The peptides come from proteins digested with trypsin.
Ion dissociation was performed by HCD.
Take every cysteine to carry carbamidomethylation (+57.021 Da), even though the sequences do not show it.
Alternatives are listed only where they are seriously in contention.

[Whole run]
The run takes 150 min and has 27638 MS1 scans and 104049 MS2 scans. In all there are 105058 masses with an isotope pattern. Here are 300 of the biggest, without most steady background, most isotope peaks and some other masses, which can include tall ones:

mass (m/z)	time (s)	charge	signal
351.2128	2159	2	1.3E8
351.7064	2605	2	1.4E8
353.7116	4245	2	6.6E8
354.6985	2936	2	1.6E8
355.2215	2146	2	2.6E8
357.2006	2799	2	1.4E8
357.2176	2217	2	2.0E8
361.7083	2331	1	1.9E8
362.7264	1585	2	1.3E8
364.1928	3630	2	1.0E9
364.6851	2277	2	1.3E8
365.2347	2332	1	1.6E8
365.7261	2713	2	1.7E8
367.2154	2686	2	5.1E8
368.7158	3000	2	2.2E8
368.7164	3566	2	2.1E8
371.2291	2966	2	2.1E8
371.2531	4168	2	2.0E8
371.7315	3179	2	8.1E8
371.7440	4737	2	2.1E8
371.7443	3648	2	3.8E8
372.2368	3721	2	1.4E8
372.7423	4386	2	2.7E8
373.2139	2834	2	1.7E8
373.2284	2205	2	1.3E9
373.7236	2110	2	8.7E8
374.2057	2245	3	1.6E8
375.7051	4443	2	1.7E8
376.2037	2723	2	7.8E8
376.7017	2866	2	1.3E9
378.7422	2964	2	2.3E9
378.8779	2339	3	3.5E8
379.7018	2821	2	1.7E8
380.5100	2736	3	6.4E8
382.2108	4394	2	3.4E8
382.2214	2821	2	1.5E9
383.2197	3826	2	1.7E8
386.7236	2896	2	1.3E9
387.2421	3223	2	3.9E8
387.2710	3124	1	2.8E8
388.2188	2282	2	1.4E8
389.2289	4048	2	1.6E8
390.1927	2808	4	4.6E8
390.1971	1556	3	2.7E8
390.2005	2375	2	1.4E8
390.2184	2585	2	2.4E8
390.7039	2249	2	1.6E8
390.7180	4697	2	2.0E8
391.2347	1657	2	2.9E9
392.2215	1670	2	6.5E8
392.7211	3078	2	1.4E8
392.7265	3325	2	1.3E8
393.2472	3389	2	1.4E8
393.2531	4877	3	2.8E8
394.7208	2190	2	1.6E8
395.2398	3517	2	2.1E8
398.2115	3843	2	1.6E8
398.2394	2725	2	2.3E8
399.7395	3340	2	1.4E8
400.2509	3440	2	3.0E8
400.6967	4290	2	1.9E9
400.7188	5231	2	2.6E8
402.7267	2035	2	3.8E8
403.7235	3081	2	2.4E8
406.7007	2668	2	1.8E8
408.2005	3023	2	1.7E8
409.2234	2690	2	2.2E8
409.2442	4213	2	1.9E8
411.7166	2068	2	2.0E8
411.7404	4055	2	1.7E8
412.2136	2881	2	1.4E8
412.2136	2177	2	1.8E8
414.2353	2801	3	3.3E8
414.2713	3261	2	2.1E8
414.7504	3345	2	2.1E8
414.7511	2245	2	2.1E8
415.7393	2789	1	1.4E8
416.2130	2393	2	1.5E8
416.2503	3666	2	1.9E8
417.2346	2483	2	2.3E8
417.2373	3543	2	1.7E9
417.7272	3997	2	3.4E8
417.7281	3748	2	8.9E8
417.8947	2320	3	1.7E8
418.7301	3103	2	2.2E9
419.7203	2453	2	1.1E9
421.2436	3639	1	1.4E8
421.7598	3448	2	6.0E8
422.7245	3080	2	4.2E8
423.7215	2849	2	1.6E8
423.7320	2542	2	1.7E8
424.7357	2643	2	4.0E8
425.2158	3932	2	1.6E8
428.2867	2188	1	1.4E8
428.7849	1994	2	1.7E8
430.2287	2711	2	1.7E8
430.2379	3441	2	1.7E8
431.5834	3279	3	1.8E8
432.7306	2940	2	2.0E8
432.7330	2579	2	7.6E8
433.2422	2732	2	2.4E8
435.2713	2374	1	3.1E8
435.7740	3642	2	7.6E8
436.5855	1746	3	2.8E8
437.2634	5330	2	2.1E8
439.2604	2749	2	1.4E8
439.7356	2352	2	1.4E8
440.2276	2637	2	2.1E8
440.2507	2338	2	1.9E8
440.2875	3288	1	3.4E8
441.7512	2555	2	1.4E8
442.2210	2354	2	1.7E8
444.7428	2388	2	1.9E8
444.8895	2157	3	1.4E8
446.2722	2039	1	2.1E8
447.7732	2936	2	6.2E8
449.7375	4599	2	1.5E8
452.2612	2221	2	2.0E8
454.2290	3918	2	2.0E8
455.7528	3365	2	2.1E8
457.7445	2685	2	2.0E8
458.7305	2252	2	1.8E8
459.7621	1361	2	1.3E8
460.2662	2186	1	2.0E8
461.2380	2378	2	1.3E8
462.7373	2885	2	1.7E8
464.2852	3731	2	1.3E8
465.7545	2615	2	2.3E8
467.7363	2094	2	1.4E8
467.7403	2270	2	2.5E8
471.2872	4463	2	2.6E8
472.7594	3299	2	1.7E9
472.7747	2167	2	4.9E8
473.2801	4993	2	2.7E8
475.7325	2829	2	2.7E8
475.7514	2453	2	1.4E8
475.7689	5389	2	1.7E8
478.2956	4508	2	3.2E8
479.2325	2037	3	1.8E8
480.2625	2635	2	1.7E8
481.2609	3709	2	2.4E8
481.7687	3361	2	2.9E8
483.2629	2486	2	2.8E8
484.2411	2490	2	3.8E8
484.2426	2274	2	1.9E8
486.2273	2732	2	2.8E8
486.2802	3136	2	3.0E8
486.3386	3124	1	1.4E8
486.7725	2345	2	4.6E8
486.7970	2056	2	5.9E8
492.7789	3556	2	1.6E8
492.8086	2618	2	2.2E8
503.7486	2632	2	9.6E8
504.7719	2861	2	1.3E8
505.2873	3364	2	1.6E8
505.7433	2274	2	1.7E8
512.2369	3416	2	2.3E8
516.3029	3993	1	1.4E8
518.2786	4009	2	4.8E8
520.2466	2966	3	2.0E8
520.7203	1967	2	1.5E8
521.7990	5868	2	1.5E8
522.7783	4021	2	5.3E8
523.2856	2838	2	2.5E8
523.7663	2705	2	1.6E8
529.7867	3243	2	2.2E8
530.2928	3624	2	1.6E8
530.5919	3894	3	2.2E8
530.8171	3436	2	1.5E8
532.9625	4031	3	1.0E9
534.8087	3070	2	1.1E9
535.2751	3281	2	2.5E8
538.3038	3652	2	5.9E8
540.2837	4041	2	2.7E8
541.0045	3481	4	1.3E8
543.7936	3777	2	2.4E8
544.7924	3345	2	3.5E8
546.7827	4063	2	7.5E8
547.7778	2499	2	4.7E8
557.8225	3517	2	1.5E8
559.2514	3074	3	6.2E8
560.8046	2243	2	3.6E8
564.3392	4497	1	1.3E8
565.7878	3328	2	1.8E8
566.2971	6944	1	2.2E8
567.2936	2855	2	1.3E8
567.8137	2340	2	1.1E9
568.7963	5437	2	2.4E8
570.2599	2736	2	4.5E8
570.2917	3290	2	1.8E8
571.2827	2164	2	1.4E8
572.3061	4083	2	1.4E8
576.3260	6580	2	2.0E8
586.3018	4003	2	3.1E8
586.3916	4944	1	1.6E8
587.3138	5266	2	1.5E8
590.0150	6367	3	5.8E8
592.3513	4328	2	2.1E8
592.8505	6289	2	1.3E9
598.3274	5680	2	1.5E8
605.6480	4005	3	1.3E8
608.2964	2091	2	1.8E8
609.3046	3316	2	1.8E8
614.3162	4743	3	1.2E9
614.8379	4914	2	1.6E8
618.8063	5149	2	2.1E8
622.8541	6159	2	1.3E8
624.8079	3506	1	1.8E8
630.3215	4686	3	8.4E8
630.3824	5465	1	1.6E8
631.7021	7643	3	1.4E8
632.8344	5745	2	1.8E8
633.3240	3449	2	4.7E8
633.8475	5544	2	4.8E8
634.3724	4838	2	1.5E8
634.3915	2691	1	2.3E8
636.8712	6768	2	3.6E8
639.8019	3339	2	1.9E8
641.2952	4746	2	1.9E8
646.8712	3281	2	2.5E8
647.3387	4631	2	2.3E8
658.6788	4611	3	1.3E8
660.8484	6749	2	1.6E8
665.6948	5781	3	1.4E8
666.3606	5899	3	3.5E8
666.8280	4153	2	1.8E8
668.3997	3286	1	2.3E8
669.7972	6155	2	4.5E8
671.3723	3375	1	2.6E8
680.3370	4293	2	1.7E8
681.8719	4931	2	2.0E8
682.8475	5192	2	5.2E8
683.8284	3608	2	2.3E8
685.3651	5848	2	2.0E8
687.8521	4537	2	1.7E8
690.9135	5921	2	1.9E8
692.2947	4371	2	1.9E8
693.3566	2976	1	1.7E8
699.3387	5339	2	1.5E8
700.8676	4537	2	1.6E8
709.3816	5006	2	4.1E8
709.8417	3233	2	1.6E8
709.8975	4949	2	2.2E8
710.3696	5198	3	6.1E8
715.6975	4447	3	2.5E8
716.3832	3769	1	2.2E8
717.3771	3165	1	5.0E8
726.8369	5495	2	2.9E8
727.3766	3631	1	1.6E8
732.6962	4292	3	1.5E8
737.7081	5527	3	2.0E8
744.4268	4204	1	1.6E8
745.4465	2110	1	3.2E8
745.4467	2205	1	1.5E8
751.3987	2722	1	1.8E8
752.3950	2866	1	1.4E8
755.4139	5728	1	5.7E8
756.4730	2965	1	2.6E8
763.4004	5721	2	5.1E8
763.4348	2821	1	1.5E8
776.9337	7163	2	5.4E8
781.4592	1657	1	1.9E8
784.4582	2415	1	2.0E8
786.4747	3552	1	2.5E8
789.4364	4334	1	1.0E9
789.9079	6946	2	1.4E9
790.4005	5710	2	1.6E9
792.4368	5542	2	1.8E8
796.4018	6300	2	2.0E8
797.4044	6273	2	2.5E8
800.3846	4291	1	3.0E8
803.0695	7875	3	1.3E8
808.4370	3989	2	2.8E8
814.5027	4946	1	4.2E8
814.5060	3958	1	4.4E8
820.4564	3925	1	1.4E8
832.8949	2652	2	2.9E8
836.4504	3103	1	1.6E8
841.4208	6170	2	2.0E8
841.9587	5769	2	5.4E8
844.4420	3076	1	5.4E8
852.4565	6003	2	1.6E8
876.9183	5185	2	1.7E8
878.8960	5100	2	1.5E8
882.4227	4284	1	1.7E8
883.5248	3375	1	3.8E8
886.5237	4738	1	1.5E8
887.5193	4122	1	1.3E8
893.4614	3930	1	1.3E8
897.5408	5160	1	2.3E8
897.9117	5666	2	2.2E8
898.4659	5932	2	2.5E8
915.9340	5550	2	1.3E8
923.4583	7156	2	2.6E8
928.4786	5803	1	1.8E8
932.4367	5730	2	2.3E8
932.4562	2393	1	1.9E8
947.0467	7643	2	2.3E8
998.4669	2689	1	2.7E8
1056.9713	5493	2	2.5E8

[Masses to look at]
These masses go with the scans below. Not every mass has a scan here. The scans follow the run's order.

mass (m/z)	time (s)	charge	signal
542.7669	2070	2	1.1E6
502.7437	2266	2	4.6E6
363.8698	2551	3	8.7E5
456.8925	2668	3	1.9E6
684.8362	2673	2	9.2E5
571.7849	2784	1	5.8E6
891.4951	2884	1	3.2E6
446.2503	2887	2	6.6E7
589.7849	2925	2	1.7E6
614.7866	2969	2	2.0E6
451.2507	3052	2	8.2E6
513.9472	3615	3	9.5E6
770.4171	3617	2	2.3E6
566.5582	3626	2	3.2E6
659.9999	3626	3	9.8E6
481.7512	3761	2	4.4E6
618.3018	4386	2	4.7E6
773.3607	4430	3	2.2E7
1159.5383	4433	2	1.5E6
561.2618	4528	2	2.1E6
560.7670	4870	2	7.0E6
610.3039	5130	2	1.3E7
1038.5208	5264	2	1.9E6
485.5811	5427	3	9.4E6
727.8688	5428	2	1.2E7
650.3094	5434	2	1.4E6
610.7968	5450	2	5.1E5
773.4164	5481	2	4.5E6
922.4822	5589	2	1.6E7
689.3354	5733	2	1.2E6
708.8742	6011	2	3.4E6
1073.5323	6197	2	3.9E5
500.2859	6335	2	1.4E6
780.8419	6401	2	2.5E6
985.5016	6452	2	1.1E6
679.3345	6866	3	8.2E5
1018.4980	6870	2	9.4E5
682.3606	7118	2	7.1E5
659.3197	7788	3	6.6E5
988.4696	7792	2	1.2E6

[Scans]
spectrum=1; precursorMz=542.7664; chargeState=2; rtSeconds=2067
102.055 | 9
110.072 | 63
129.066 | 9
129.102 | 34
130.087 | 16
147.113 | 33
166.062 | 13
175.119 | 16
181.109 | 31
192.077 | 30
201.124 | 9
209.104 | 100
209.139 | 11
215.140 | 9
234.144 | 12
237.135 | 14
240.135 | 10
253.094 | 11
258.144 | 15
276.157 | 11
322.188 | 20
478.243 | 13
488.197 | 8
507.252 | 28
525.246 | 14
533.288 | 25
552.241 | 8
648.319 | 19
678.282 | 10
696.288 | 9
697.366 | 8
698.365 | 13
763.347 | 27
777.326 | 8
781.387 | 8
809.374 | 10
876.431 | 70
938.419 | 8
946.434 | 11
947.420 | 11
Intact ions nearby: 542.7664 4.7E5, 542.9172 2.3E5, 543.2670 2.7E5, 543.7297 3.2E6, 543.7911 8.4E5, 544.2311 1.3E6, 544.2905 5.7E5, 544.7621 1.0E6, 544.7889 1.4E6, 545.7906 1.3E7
Labelled peaks:
y1 +K: 147.113
y2 +E: 276.157
y5 +SGI: 533.288
y6 +D: 648.319
y7 +D: 763.347
y8 +L: 876.431
y9^2 +H: 507.252
b2 +AH: 209.104
b3 +L: 322.188
b5 +DD: 552.241
b7 +SG: 696.288
b8 +I: 809.374
b9 +E: 938.419
y1-18: 129.102
y1-17: 130.087
y2-18: 258.144
b7-18: 678.282
a2: 181.109
a8: 781.387
imm E: 102.055
imm H: 110.072
Putative IDs: {"AHLDDSGIEK": "99%"}

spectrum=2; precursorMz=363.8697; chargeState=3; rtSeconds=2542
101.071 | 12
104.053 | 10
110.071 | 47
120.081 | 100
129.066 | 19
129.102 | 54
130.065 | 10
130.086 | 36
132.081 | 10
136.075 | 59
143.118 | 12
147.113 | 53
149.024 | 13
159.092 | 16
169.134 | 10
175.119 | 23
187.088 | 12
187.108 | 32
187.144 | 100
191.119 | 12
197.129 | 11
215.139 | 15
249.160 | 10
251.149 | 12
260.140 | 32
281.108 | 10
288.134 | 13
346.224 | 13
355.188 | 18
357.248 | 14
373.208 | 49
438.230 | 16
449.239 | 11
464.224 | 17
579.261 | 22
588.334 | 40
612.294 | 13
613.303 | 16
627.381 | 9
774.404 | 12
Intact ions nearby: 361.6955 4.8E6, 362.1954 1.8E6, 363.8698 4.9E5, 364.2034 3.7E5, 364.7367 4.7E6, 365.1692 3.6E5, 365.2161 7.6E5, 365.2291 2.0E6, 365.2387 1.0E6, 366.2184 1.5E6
Labelled peaks:
y1 +K: 147.113
y3 +PE: 373.208
y3^2: 187.108
y5 +SK: 588.334
y7^2 +TW: 438.230
b2 +TL: 215.139
y1-18: 129.102
y1-17: 130.086
b2-18: 197.129
a2: 187.144
imm W: 159.092
Putative IDs: {"TLTWSKPEK": "99%"}

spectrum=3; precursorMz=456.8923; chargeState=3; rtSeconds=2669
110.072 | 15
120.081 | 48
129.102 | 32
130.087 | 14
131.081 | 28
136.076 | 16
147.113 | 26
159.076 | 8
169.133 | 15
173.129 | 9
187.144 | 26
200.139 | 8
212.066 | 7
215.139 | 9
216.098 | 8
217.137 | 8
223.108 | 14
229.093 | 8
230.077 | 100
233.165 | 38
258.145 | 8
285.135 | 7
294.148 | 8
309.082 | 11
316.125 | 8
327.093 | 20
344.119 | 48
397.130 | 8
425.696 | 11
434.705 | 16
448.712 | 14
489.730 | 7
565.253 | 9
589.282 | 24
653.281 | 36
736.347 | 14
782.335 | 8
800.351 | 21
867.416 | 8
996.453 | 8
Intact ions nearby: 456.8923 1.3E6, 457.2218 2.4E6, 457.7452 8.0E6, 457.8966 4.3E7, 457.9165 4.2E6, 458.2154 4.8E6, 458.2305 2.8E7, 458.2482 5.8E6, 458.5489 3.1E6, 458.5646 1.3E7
Labelled peaks:
y1 +K: 147.113
y8: 867.416
y9 +E: 996.453
b2 +SA: 159.076
y1-18: 129.102
y1-17: 130.087
y8-17^2: 425.696
y9-18^2: 489.730
a2: 131.081
internal GTG: 216.098
imm F: 120.081
Putative IDs: {"SATLEDGTGDKFK": "90%"}

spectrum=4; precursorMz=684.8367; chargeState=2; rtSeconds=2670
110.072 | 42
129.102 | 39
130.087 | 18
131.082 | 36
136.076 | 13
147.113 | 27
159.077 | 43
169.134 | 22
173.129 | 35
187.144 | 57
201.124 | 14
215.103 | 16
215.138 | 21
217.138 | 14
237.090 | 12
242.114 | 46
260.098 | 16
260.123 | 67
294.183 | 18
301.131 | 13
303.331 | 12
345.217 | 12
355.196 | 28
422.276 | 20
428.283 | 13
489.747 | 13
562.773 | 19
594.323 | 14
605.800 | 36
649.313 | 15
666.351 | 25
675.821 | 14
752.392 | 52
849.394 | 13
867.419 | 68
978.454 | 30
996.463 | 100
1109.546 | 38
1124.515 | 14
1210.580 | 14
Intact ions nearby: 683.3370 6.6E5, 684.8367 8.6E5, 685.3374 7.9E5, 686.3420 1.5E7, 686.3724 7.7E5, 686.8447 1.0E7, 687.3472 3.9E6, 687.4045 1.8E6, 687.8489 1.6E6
Same neutral mass as scan 3, at another charge and at about the same time. Recurring here: scan 3's b2, y1, y8 and y9.
Labelled peaks:
y1 +K: 147.113
y2 +F: 294.183
y3 +K: 422.276
y5 +GD: 594.323
y7 +GT: 752.392
y8 +D: 867.419
y9 +E: 996.463
y10 +L: 1109.546
y11^2 +T: 605.800
b2 +SA: 159.077
b3 +T: 260.123
y1-18: 129.102
y1-17: 130.087
y9-18: 978.454
b3-18: 242.114
b4-18: 355.196
a2: 131.082
internal TL-28: 187.144
internal TL: 215.138
Putative IDs: {"SATLEDGTGDKFK": "99%"}

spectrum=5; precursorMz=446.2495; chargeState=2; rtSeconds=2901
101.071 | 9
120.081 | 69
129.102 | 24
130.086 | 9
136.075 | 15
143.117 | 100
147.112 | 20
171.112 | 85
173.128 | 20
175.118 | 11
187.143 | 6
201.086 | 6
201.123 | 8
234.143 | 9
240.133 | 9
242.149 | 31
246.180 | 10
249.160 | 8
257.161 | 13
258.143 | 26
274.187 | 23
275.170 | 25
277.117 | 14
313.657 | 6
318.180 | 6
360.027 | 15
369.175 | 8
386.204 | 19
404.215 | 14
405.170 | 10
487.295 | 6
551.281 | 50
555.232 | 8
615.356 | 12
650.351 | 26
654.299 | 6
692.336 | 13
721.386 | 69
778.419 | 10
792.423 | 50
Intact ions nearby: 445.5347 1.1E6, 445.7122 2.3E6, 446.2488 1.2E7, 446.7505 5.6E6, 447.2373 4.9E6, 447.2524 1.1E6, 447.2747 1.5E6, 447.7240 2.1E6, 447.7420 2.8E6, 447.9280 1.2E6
Labelled peaks:
y1 +K: 147.112
y2 +Q: 275.170
y3 +E: 404.215
y4 +F: 551.281
y5 +V: 650.351
y6 +A: 721.386
y7 +A: 792.423
b2 +VA: 171.112
b3 +A: 242.149
y1-18: 129.102
y1-17: 130.086
y2-18: 257.161
y2-17: 258.143
y3-18: 386.204
a2: 143.117
internal FE: 277.117
internal AVF: 318.180
imm Q: 101.071
imm F: 120.081
Putative IDs: {"VAAVFEQK": "99%"}

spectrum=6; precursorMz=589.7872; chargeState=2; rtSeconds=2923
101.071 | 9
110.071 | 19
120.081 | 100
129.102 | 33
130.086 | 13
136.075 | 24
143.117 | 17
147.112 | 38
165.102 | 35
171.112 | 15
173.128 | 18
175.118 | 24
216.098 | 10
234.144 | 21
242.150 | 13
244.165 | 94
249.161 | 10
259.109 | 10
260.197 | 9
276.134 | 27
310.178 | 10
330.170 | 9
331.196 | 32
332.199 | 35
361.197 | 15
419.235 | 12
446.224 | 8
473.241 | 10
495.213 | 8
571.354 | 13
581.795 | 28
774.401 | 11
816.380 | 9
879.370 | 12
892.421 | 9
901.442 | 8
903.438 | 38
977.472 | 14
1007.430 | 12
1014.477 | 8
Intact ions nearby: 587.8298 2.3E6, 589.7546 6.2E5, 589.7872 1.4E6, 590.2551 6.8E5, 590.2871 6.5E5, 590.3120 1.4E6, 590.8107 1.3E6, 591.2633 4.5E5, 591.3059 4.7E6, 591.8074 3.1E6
Labelled peaks:
y1 +K: 147.112
y2 +P: 244.165
y4 +SD: 446.224
y7 +NTL: 774.401
y8 +E: 903.438
b2 +FQ: 276.134
y1-18: 129.102
y1-17: 130.086
y9-17: 1014.477
b2-17: 259.109
internal NT: 216.098
imm Q: 101.071
imm F: 120.081
Putative IDs: {"FQENTLSDPK": "99%"}

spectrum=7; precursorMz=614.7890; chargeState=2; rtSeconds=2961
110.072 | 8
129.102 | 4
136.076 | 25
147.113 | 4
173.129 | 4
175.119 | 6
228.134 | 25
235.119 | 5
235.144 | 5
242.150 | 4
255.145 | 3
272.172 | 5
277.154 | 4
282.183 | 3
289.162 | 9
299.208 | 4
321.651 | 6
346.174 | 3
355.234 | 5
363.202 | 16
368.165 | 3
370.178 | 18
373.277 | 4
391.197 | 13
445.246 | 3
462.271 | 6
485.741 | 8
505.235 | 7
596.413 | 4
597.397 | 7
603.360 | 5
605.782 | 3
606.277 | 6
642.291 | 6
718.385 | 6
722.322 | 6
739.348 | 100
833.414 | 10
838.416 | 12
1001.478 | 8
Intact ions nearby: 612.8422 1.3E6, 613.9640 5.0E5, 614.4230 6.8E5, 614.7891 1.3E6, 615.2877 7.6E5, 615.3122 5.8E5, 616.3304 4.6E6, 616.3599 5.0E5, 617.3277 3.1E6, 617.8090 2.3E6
Labelled peaks:
y1 +R: 175.119
y2 +P: 272.172
y5 +AFL: 603.360
y6 +D: 718.385
y7 +D: 833.414
y8^2 +H: 485.741
y2-17: 255.145
precursor-18^2: 605.782
precursor-17^2: 606.277
imm H: 110.072
Putative IDs: {"GSNHDDAFLPR": "99%"}

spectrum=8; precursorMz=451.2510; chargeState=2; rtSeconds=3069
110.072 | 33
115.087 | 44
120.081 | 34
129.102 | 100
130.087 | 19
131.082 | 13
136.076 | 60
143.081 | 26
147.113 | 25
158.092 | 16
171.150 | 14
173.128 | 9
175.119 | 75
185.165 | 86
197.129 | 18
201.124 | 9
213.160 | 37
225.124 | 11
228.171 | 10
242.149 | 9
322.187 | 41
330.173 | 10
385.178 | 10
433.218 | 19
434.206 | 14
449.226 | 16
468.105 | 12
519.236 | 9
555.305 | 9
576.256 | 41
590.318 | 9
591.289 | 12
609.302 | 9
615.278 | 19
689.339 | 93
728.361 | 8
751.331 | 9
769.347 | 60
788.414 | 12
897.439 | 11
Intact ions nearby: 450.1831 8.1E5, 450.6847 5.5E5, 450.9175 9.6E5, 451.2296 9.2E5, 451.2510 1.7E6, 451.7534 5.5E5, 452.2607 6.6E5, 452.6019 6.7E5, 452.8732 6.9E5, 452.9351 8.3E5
Labelled peaks:
y1 +R: 175.119
y4 +SCP: 519.236
y5 +G: 576.256
y6 +L: 689.339
y7 +V: 788.414
b2 +LV: 213.160
y1-17: 158.092
a2: 185.165
Putative IDs: {"LVLGSCPR": "99%"}

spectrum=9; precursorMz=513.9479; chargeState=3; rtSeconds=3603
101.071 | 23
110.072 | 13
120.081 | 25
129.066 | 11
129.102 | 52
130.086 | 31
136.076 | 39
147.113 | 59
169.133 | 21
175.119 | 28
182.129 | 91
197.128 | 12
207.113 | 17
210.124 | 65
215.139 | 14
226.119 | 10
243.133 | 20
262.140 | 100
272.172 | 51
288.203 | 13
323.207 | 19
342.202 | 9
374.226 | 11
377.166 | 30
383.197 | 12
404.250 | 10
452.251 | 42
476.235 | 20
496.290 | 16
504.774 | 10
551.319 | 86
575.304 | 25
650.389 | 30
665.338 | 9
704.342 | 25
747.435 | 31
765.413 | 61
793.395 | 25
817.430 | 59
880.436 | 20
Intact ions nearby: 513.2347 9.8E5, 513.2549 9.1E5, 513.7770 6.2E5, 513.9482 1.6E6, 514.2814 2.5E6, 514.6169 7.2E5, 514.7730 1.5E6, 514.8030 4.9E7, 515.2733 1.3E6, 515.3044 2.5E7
Labelled peaks:
y1 +K: 147.113
y4 +ASV: 404.250
y5 +F: 551.319
y6 +V: 650.389
y7 +P: 747.435
y7^2: 374.226
b2 +AG: 129.066
b7: 665.338
b8 +Q: 793.395
y1-18: 129.102
y1-17: 130.086
a2: 101.071
imm H: 110.072
imm F: 120.081
Putative IDs: {"AGQTHLGQPVFASVK": "99%"}

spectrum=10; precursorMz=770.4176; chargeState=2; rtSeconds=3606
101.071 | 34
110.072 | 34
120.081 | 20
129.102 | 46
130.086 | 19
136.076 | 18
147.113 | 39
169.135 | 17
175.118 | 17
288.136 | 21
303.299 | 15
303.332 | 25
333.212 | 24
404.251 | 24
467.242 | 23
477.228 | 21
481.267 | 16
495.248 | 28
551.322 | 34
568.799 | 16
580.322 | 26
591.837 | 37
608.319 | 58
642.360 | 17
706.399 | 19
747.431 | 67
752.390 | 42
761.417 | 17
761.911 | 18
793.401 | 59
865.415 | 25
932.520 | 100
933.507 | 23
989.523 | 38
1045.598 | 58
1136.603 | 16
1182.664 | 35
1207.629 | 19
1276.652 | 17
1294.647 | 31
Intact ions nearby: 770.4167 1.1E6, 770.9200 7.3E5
The same neutral mass as scan 9, at another charge and at about the same time. Shared peaks include that scan's b8, y1, y4, y5 and y7.
Labelled peaks:
y1 +K: 147.113
y3 +SV: 333.212
y4 +A: 404.251
y5 +F: 551.322
y7 +PV: 747.431
y9 +GQ: 932.520
y10 +L: 1045.598
y11 +H: 1182.664
y11^2: 591.837
y12^2 +T: 642.360
y13^2 +Q: 706.399
b6: 608.319
b8 +GQ: 793.401
b10 +PV: 989.523
b11 +F: 1136.603
b11^2: 568.799
b12 +A: 1207.629
b13 +S: 1294.647
y1-18: 129.102
y1-17: 130.086
b5-18: 477.228
b13-18: 1276.652
a2: 101.071
a6: 580.322
precursor-18^2: 761.417
precursor-17^2: 761.911
imm H: 110.072
imm F: 120.081
Putative IDs: {"AGQTHLGQPVFASVK": "99%"}

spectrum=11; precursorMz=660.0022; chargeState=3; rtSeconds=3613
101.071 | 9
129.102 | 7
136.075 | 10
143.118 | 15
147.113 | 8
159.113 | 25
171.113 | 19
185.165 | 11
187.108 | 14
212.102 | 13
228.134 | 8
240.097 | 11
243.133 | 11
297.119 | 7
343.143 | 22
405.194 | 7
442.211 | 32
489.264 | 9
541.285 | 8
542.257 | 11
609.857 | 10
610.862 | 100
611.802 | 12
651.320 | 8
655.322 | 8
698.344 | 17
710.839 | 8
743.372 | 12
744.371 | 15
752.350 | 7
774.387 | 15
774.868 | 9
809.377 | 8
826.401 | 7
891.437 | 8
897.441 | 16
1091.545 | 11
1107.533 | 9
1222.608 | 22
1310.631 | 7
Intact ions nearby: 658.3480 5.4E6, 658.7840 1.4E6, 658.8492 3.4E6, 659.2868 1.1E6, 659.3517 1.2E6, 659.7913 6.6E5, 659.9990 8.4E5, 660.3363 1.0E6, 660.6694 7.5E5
Labelled peaks:
y1 +K: 147.113
y3 +EE: 405.194
y4 +H: 542.257
y6 +GV: 698.344
y7 +Q: 826.401
y8 +A: 897.441
y11 +PDI: 1222.608
y11^2: 611.802
y12^2 +S: 655.322
b2 +VA: 171.113
y1-18: 129.102
y7-17: 809.377
y10-18: 1107.533
y13-17^2: 710.839
y14-17^2: 774.868
a2: 143.118
imm Q: 101.071
Putative IDs: {"VAIEQQSPDIAQGVHEEK": "99%"}

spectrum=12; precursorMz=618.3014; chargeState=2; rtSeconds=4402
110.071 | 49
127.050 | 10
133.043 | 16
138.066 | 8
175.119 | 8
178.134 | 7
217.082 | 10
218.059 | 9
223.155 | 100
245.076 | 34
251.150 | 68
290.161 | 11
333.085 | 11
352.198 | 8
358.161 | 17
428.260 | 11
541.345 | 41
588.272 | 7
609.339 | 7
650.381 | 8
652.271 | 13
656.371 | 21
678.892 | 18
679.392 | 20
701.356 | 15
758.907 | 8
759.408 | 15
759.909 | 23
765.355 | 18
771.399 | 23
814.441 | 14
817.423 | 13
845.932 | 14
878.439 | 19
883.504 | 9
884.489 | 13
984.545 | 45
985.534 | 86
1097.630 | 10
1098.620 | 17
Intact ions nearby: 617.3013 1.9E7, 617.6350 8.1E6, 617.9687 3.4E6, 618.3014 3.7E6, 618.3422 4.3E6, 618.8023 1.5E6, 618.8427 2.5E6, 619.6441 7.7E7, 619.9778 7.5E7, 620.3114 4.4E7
Labelled peaks:
y1 +R: 175.119
y5: 652.271
y6 +L: 765.355
y7 +L: 878.439
b2 +DE: 245.076
b3 +I: 358.161
y5-64: 588.272
y6-64: 701.356
y7-64: 814.441
a2: 217.082
Putative IDs: {"DEILLM(+15.99)ENSR": "90%"}

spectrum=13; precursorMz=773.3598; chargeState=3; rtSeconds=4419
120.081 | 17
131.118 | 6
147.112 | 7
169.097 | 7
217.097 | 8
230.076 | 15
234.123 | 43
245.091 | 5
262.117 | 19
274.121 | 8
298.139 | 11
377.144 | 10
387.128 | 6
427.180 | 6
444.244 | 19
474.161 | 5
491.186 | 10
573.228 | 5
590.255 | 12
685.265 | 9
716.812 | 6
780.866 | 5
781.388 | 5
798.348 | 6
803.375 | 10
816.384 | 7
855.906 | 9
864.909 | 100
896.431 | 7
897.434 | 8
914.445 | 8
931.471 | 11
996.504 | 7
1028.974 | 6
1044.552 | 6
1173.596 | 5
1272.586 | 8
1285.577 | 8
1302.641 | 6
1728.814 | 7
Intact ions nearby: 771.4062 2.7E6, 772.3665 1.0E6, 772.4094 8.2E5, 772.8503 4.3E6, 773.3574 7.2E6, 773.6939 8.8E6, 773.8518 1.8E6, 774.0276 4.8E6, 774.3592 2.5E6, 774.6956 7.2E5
Labelled peaks:
y1 +K: 147.112
y4 +PAE: 444.244
y7 +EET: 803.375
y8 +K: 931.471
y9 +I: 1044.552
y10 +E: 1173.596
y11 +E: 1302.641
y13^2 +EE: 780.866
y14^2 +A: 816.384
y15 +P: 1728.814
y15^2: 864.909
y16^2 +V: 914.445
y18^2 +DN: 1028.974
b2 +NF: 262.117
b3 +D: 377.144
b4 +N: 491.186
b5 +V: 590.255
y15-18^2: 855.906
b2-17: 245.091
b4-17: 474.161
b5-17: 573.228
a2: 234.123
internal PA: 169.097
internal DN: 230.076
internal PAE: 298.139
internal PAEE: 427.180
internal PAEEEE: 685.265
imm F: 120.081
Putative IDs: {"NFDNVPAEEEEIKEETPAEK": "99%"}

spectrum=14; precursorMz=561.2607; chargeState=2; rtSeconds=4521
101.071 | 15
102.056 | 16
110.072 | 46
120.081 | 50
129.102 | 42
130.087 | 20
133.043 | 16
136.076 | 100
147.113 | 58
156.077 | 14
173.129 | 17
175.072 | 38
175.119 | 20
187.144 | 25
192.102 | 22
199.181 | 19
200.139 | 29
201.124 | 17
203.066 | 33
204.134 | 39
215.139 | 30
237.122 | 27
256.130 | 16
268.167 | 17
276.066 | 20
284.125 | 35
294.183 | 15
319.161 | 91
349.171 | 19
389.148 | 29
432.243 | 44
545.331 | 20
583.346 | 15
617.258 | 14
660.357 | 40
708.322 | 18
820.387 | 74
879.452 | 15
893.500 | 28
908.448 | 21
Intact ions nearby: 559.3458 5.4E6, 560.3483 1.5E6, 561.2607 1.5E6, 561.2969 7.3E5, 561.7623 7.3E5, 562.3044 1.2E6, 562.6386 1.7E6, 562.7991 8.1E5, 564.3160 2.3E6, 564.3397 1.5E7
Labelled peaks:
y1 +K: 147.113
y2 +G: 204.134
y3 +N(+0.98): 319.161
y4 +L: 432.243
y5 +I: 545.331
y6 +D: 660.357
y7 +C: 820.387
b2 +DS: 203.066
y1-18: 129.102
y1-17: 130.087
b3-18: 284.125
a2: 175.072
internal CD: 276.066
internal CDI: 389.148
imm C(cam): 133.043
Putative IDs: {"DSVCDILN(+0.98)GK": "99%"}

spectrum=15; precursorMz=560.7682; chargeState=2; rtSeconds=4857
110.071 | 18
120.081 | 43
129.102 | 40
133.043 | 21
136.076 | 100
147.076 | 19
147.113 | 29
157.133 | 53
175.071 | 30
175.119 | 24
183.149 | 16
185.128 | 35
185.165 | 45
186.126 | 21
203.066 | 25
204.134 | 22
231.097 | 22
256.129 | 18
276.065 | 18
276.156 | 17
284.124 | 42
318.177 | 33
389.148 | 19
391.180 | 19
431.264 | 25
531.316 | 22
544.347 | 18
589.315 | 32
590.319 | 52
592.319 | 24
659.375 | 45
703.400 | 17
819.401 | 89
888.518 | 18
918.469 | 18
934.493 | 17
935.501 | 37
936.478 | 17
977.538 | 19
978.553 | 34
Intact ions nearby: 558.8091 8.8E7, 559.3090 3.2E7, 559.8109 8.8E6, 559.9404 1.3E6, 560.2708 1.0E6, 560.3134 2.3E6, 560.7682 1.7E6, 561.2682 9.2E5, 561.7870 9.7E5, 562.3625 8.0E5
Compared with scan 14, the neutral mass is about 0.99 Da lighter. Recurring here: scan 14's b2, y1 and y2. Shifted by that mass: scan 14's y3 to 318.177, y4 to 431.264, y5 to 544.347, y6 to 659.375, y7 to 819.401.
Labelled peaks:
y1 +K: 147.113
y2 +G: 204.134
y3 +N: 318.177
y4 +L: 431.264
y5 +I: 544.347
y6 +D: 659.375
y7 +C: 819.401
y8 +V: 918.469
b2 +DS: 203.066
y1-18: 129.102
y2-18: 186.126
b3-18: 284.124
a2: 175.071
internal CDI: 389.148
imm C(cam): 133.043
Putative IDs: {"DSVCDILNGK": "99%"}

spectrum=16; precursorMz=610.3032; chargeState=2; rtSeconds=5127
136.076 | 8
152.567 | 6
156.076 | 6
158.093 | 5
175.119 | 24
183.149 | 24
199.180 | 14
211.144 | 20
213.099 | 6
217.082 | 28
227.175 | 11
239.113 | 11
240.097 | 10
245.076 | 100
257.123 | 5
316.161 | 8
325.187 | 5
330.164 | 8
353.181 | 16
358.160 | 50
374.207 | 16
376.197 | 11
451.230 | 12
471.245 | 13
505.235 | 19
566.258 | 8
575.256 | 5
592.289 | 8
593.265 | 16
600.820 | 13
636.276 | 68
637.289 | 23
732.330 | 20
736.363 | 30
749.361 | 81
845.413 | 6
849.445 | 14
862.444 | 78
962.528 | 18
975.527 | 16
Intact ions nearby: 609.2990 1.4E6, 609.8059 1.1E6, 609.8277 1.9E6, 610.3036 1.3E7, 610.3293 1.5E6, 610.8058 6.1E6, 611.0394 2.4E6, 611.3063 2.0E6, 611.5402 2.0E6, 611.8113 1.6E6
Relative to scan 12, this peptide measures about 16.00 Da lighter. The peaks in common include scan 12's b2, b3 and y1. Moved by the same mass: scan 12's y5 to 636.276, y6 to 749.361, y7 to 862.444.
Labelled peaks:
y1 +R: 175.119
y3 +NS: 376.197
y4 +E: 505.235
y5 +M: 636.276
y6 +L: 749.361
y7 +L: 862.444
y8 +I: 975.527
b2 +DE: 245.076
b3 +I: 358.160
b4 +L: 471.245
y1-17: 158.093
y6-17: 732.330
y7-17: 845.413
a2: 217.082
a3: 330.164
internal IL-28: 199.180
internal IL: 227.175
Putative IDs: {"DEILLMENSR": "99%"}

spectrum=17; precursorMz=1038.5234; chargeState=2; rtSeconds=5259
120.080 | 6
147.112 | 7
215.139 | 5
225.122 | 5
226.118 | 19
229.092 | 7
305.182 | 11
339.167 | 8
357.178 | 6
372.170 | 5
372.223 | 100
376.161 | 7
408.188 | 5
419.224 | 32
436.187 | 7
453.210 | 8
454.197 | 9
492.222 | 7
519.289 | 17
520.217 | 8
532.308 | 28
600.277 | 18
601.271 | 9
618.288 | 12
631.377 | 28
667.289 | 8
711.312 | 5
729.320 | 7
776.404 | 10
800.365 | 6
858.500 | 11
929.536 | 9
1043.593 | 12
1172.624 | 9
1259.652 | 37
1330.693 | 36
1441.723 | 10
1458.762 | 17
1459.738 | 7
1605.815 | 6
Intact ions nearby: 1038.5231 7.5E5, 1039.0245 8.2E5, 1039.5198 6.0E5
Labelled peaks:
y1 +K: 147.112
y3 +SA: 305.182
y4 +N: 419.224
y5 +I: 532.308
y6 +V: 631.377
y8 +NI: 858.500
y9 +A: 929.536
y11 +EN: 1172.624
y12 +S: 1259.652
y13 +A: 1330.693
y14 +Q: 1458.762
y15 +F: 1605.815
b3 +ELN: 357.178
b5 +NF: 618.288
y14-17: 1441.723
b2-18: 225.122
b3-18: 339.167
b4-18: 453.210
b4-17: 454.197
b5-18: 600.277
b6-17: 729.320
a2: 215.139
internal NN: 229.092
internal NNF: 376.161
imm F: 120.080
Putative IDs: {"ELNNFQASENANIVINSAK": "99%"}

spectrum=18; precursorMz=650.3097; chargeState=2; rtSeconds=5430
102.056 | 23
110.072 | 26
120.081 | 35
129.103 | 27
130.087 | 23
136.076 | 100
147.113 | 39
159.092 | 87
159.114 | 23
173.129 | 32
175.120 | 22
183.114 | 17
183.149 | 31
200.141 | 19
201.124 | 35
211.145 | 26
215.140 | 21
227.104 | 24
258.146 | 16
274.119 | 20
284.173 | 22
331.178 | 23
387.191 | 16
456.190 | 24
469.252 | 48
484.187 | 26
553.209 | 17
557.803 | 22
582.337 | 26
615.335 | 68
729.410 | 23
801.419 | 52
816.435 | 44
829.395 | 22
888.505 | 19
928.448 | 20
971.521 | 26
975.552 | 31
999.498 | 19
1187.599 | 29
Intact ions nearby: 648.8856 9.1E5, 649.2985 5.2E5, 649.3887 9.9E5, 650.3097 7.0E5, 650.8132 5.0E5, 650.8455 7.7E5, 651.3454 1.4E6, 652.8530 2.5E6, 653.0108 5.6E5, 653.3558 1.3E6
Labelled peaks:
y1 +K: 147.113
y2 +H: 284.173
y4 +GQ: 469.252
y5 +I: 582.337
y6 +F: 729.410
y7 +S: 816.435
b4: 484.187
y1-18: 129.103
y1-17: 130.087
b5-18: 553.209
a4: 456.190
imm E: 102.056
imm H: 110.072
imm F: 120.081
imm W: 159.092
Putative IDs: {"(-17.03)-QGEWSFIGQHK": "99%"}
Another precursor seems to contribute: ISEGIWPEEIK, 2+, precursor 650.84. Ions: b2 201.124, b4 387.191, y5 615.335, y6 801.419, y8 971.521, y10 1187.599

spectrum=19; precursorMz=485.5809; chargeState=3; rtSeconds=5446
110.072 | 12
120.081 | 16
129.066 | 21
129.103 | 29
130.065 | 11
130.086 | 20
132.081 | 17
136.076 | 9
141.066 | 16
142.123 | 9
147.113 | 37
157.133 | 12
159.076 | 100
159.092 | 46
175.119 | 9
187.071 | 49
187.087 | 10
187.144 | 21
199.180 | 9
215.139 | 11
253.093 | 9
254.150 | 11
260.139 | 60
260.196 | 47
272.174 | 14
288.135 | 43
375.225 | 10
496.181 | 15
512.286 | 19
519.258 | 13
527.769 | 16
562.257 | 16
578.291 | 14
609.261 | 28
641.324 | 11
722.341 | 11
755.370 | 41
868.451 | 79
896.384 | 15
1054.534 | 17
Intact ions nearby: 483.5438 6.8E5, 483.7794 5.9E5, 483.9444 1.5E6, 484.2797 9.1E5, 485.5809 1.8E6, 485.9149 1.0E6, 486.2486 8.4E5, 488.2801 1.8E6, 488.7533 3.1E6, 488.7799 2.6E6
Labelled peaks:
y1 +K: 147.113
y2 +I: 260.196
y3 +D: 375.225
y4 +H: 512.286
y5 +E: 641.324
y6 +N: 755.370
y7 +L: 868.451
y8 +W: 1054.534
y8^2: 527.769
y9^2 +T: 578.291
b2 +DA: 187.071
y1-18: 129.103
y1-17: 130.086
y8-17^2: 519.258
a2: 159.076
internal IT-28: 187.144
internal IT: 215.139
internal HD: 253.093
internal TW-28: 260.139
internal TW: 288.135
internal NEHD: 496.181
imm H: 110.072
imm W: 159.092
Putative IDs: {"DAITWLNEHDIK": "99%"}

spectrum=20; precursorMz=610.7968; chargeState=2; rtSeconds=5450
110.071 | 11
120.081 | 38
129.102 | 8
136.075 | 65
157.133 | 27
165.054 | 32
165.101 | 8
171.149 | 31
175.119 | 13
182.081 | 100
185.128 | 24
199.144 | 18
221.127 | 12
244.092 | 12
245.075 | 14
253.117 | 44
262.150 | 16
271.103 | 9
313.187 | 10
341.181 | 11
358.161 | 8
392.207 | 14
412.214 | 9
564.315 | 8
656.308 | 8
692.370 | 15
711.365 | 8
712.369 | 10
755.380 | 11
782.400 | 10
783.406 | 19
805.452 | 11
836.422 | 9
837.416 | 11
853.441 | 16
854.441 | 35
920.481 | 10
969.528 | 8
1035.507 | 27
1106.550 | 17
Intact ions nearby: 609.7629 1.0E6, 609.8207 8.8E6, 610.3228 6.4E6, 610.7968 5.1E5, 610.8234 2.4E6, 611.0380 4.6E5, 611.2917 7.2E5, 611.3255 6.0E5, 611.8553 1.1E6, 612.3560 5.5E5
Labelled peaks:
y1 +R: 175.119
y2 +S: 262.150
b2 +DE: 245.075
b3 +I: 358.161
Putative IDs: {"DEILLMEN(+0.98)SR": "35%"}

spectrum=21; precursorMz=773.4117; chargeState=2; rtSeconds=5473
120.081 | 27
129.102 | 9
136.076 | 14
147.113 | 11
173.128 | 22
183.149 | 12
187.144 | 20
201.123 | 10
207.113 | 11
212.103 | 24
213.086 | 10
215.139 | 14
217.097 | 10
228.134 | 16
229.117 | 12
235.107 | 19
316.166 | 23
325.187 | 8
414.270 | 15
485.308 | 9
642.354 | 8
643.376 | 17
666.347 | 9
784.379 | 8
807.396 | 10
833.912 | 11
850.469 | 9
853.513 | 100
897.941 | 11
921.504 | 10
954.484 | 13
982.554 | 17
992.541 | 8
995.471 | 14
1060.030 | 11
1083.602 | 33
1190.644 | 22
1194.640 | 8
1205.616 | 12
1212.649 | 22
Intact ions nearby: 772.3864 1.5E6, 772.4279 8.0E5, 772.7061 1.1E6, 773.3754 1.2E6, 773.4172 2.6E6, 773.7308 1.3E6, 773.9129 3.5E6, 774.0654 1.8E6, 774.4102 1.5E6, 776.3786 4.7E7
Labelled peaks:
y1 +K: 147.113
y4 +GPL: 414.270
y5 +A: 485.308
y7 +GT: 643.376
y9 +PL: 853.513
y10 +E: 982.554
y11 +T: 1083.602
y12 +E: 1212.649
b2 +FS: 235.107
y1-18: 129.102
y12-18: 1194.640
b2-18: 217.097
b3-18: 316.166
a2: 207.113
internal VE-28: 201.123
internal VE: 229.117
imm F: 120.081
Putative IDs: {"FSVETEPLGTAGPLK": "99%"}

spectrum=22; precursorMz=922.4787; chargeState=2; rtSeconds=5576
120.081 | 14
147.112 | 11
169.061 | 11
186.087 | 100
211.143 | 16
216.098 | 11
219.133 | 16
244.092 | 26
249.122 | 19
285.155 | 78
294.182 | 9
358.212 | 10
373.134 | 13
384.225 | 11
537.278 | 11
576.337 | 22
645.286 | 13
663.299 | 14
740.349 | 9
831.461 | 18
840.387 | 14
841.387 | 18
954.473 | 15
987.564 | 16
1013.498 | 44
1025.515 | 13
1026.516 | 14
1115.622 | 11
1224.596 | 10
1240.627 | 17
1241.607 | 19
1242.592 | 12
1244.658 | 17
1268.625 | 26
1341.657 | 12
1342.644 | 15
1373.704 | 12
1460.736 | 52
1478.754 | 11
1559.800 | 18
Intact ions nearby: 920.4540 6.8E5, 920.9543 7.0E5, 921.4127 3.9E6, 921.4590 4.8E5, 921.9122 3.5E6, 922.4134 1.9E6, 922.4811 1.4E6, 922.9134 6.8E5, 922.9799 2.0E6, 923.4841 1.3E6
Labelled peaks:
y2 +TV: 219.133
y5 +PLF: 576.337
y8 +PGT: 831.461
y9 +R: 987.564
y10 +Q: 1115.622
y11 +E: 1244.658
y12 +E: 1373.704
y13 +S: 1460.736
y14 +V: 1559.800
b2 +GQ: 186.087
b3 +V: 285.155
b4 +V: 384.225
b9: 1013.498
b12 +PGT: 1268.625
b14 +PL: 1478.754
b2-17: 169.061
a12: 1240.627
internal PL: 211.143
internal FT: 249.122
internal PLF: 358.212
imm F: 120.081
Putative IDs: {"GQVVSEEQRPGTPLFTV": "99%"}

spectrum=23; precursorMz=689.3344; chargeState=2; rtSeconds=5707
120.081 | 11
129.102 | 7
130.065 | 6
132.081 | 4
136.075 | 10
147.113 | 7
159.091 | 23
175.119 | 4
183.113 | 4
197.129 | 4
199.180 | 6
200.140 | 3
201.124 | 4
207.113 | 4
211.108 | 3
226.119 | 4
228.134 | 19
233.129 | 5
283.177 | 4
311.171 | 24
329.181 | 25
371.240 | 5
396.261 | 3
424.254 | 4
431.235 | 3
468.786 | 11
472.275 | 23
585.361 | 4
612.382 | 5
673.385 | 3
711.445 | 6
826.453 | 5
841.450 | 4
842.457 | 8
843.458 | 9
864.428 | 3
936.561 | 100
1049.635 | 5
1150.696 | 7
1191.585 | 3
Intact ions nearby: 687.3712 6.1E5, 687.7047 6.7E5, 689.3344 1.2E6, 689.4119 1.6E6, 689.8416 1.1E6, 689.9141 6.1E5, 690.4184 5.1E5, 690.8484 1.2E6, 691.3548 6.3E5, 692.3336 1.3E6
Labelled peaks:
y1 +K: 147.113
y4 +PVE: 472.275
y5 +I: 585.361
y10: 1191.585
y1-18: 129.102
y7-17: 843.458
imm F: 120.081
imm W: 159.091
Putative IDs: {"WSEDFQIPVEK": "90%"}

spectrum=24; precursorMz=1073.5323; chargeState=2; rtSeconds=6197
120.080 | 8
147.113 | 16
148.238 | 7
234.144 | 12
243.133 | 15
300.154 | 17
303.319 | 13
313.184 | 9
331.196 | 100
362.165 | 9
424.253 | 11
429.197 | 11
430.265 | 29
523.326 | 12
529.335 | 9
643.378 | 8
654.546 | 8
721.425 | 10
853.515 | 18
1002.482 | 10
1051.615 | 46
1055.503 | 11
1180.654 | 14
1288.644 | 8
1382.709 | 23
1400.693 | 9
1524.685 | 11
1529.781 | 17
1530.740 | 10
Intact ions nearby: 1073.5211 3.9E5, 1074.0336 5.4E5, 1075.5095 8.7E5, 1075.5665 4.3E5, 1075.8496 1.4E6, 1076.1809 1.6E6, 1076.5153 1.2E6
Labelled peaks:
y1 +K: 147.113
y2 +S: 234.144
y3 +P: 331.196
y4 +V: 430.265
y5 +V: 529.335
y6 +N: 643.378
y8 +PL: 853.515
y10 +PT: 1051.615
y11 +E: 1180.654
y13 +SD: 1382.709
y14 +F: 1529.781
b3 +GEL: 300.154
b4 +E: 429.197
y3-18: 313.184
internal EL: 243.133
internal PLNV: 424.253
internal PLNVV: 523.326
imm F: 120.080
Putative IDs: {"GELESTFSDEPTPLNVVPSK": "99%"}

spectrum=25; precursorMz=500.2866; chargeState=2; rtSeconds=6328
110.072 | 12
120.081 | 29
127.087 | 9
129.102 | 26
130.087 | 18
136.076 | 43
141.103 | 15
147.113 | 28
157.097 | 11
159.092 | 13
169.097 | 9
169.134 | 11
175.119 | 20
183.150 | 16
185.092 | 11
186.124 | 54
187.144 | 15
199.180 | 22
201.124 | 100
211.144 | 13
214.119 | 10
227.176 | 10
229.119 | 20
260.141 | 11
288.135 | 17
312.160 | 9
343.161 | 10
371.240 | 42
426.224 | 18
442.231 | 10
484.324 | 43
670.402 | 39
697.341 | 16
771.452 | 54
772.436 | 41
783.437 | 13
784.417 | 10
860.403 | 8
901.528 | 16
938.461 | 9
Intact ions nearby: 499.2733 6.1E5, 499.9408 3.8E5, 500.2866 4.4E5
Labelled peaks:
y1 +R: 175.119
y3 +PV: 371.240
y4 +L: 484.324
y5 +W: 670.402
y6 +T: 771.452
b2 +DI: 229.119
a2: 201.124
imm W: 159.092
Putative IDs: {"DITWLPVR": "99%"}

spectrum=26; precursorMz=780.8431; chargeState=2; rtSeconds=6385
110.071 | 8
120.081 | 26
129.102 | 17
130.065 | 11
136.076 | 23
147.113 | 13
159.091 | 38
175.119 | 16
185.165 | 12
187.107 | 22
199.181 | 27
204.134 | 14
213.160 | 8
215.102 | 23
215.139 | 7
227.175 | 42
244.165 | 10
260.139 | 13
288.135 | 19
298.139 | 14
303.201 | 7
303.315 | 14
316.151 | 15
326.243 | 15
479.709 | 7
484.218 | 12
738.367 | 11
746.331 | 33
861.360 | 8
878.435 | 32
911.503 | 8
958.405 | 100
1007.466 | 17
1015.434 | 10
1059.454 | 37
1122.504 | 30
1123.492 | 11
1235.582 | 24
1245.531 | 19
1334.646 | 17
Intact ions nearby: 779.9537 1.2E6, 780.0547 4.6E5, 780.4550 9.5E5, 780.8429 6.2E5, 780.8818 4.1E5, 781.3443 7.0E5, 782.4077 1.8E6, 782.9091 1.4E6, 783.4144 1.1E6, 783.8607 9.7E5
Labelled peaks:
y1 +R: 175.119
y5: 746.331
y6 +D: 861.360
y7 +P: 958.405
y7^2: 479.709
y8 +T: 1059.454
y9 +W: 1245.531
b2 +DV: 215.102
b3 +T: 316.151
b3-18: 298.139
b4-18: 484.218
a2: 187.107
internal TW-28: 260.139
internal TW: 288.135
imm F: 120.081
imm Y: 136.076
imm W: 159.091
Putative IDs: {"DVTWTPDYFCTR": "99%"}

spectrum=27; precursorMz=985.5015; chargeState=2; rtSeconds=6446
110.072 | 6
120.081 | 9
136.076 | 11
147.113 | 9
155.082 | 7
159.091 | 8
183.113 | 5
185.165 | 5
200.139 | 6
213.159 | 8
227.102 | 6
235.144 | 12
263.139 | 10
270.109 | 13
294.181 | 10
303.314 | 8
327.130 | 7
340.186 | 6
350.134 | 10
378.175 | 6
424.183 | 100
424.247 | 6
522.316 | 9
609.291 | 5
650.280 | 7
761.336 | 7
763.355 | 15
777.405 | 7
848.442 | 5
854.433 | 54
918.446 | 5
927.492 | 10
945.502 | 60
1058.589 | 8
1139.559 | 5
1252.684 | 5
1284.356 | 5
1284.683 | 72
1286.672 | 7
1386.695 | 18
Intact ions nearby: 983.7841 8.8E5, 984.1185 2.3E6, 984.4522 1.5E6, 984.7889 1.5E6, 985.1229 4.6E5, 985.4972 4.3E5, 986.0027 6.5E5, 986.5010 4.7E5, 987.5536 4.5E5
Labelled peaks:
y1 +K: 147.113
y2 +F: 294.181
y8: 945.502
y9 +L: 1058.589
y11 +PE: 1284.683
y16^2: 854.433
b2 +YV: 263.139
y8-18: 927.492
a2: 235.144
internal PG: 155.082
internal PE: 227.102
internal PGD: 270.109
internal GPGD: 327.130
internal PEL: 340.186
internal PGPGD: 424.183
internal PGDPEL: 609.291
imm F: 120.081
imm Y: 136.076
Putative IDs: {"YVPGPGDPELPPQLSEFK": "90%"}

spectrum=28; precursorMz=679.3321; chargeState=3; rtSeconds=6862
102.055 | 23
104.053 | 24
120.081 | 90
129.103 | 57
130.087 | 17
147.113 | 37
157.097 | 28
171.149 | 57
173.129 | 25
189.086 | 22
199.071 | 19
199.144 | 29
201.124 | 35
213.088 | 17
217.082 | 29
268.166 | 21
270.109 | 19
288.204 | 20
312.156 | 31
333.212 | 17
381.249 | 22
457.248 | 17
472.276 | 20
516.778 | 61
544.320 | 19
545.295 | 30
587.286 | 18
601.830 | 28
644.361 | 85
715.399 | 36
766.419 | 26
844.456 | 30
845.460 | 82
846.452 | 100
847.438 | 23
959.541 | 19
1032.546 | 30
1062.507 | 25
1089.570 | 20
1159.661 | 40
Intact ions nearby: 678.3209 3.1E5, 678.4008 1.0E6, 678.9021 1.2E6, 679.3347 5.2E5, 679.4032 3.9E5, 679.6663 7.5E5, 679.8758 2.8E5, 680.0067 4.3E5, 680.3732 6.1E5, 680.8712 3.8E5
Labelled peaks:
y1 +K: 147.113
y3 +VS: 333.212
y6 +PDV: 644.361
y7 +A: 715.399
y10 +SEM: 1062.507
b2 +DT: 217.082
y1-18: 129.103
y1-17: 130.087
b2-18: 199.071
b3-18: 270.109
a2: 189.086
internal PDV: 312.156
imm E: 102.055
imm M: 104.053
Putative IDs: {"DTASQISATVSEMAPDVVSK": "90%"}

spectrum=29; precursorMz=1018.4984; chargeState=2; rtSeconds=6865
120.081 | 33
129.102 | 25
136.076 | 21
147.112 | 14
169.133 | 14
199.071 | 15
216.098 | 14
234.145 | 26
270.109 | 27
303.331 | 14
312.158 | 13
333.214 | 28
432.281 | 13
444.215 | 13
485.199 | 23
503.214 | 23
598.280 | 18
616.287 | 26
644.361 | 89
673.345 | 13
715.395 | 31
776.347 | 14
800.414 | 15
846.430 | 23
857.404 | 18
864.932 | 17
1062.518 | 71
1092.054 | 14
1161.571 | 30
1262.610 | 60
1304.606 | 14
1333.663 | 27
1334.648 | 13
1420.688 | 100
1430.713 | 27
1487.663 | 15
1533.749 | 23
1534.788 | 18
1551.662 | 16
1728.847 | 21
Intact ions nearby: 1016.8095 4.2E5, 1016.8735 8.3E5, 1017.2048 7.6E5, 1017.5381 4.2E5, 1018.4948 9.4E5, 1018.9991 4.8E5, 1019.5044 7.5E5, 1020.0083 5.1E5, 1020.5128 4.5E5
Same neutral mass as scan 28, in a different charge state and at about the same time. The peaks in common include scan 28's y1, y3, y6, y7 and y10.
Labelled peaks:
y1 +K: 147.112
y2 +S: 234.145
y3 +V: 333.214
y4 +V: 432.281
y6 +PD: 644.361
y7 +A: 715.395
y8 +M: 846.430
y10 +SE: 1062.518
y11 +V: 1161.571
y12 +T: 1262.610
y13 +A: 1333.663
y14 +S: 1420.688
b5: 503.214
b6 +I: 616.287
y1-18: 129.102
b2-18: 199.071
b3-18: 270.109
b5-18: 485.199
b6-18: 598.280
b9-18: 857.404
internal SQ: 216.098
Putative IDs: {"DTASQISATVSEMAPDVVSK": "99%"}

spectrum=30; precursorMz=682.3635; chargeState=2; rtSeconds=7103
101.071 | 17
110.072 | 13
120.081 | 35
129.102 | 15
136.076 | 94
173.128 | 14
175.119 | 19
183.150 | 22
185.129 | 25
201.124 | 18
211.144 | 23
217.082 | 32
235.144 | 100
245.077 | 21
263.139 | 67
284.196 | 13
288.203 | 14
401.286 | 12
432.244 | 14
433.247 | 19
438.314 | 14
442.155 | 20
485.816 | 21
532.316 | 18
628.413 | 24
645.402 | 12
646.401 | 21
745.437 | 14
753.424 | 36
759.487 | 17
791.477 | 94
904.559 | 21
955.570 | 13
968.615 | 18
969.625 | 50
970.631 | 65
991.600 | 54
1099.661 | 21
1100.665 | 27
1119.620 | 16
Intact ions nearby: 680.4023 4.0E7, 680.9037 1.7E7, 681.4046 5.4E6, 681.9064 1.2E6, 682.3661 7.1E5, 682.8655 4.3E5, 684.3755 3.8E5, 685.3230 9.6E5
Labelled peaks:
y1 +R: 175.119
y2 +L: 288.203
y3 +I: 401.286
y5 +NL: 628.413
y6 +Y: 791.477
y7 +I: 904.559
y8 +S: 991.600
b2 +DE: 245.077
b4-18: 442.155
a2: 217.082
imm Q: 101.071
imm Y: 136.076
Putative IDs: {"DEQSIYNLILR": "99%"}

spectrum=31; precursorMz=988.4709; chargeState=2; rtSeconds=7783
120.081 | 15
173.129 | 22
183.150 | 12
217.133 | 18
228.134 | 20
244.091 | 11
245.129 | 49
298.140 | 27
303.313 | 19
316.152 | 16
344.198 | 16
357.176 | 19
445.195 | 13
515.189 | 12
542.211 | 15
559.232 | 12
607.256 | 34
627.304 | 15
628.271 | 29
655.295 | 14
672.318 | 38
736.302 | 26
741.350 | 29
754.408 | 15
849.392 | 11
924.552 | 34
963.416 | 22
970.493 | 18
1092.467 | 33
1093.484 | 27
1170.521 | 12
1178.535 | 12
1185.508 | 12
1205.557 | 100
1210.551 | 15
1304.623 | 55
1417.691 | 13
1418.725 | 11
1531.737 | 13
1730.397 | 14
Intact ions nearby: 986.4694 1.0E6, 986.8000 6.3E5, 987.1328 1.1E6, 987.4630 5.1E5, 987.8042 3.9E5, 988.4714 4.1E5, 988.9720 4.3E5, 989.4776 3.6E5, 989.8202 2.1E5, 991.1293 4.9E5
Labelled peaks:
y5: 607.256
y6 +E: 736.302
y7 +I: 849.392
y8 +N: 963.416
y9 +E: 1092.467
y10 +L: 1205.557
y11 +V: 1304.623
y12 +L: 1417.691
y13 +N: 1531.737
b3 +DSL: 316.152
b4 +E: 445.195
b5 +N: 559.232
b6 +L: 672.318
b3-18: 298.140
b5-17: 542.211
b6-17: 655.295
internal NL: 228.134
internal EN: 244.091
internal LEN: 357.176
Putative IDs: {"DSLENLVLENIESDEEK": "99%"}

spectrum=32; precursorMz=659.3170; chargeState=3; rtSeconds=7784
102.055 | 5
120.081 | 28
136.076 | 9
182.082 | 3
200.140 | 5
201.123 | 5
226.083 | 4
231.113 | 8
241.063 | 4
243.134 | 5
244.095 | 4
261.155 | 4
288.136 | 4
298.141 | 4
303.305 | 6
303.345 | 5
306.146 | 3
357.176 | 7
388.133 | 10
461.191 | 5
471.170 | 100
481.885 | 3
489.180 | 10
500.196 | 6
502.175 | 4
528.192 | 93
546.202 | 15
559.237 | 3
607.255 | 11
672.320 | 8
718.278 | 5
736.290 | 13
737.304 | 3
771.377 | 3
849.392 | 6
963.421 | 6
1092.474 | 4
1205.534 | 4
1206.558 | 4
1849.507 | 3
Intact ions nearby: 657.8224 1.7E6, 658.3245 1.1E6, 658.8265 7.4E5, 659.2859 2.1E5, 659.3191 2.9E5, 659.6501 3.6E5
Same neutral mass as scan 31, at another charge and at about the same time. Recurring here: scan 31's b5, b6, y5, y6, y7, y8, y9 and y10.
Labelled peaks:
y5: 607.255
y6 +E: 736.290
y7 +I: 849.392
y8 +N: 963.421
y9 +E: 1092.474
y10 +L: 1205.534
b5: 559.237
b6 +L: 672.320
b7 +V: 771.377
y6-18: 718.278
b3-18: 298.141
imm E: 102.055
Putative IDs: {"DSLENLVLENIESDEEK": "99%"}

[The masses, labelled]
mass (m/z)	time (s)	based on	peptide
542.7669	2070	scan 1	AHLDDSGIEK
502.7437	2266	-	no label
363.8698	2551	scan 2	TLTWSKPEK
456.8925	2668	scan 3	SATLEDGTGDKFK
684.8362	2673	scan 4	SATLEDGTGDKFK
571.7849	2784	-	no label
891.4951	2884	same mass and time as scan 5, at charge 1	VAAVFEQK
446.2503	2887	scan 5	VAAVFEQK
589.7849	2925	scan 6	FQENTLSDPK
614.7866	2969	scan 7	GSNHDDAFLPR
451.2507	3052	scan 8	LVLGSCPR
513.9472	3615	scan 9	AGQTHLGQPVFASVK
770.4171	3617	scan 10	AGQTHLGQPVFASVK
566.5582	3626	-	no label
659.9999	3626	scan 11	VAIEQQSPDIAQGVHEEK
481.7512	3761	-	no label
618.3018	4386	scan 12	DEILLM(+15.99)ENSR
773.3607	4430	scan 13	NFDNVPAEEEEIKEETPAEK
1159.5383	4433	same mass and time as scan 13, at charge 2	NFDNVPAEEEEIKEETPAEK
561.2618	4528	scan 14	DSVCDILN(+0.98)GK
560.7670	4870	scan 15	DSVCDILNGK
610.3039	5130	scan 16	DEILLMENSR
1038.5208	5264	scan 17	ELNNFQASENANIVINSAK
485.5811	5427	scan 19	DAITWLNEHDIK
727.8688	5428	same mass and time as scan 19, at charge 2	DAITWLNEHDIK
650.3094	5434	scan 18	(-17.03)-QGEWSFIGQHK
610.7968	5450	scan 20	DEILLMEN(+0.98)SR (only a guess)
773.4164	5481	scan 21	FSVETEPLGTAGPLK
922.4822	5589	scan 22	GQVVSEEQRPGTPLFTV
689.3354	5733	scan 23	WSEDFQIPVEK
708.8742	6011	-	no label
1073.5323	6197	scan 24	GELESTFSDEPTPLNVVPSK
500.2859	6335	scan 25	DITWLPVR
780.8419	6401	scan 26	DVTWTPDYFCTR
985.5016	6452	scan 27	YVPGPGDPELPPQLSEFK
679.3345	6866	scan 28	DTASQISATVSEMAPDVVSK
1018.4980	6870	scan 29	DTASQISATVSEMAPDVVSK
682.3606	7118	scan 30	DEQSIYNLILR
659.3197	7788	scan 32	DSLENLVLENIESDEEK
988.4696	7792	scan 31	DSLENLVLENIESDEEK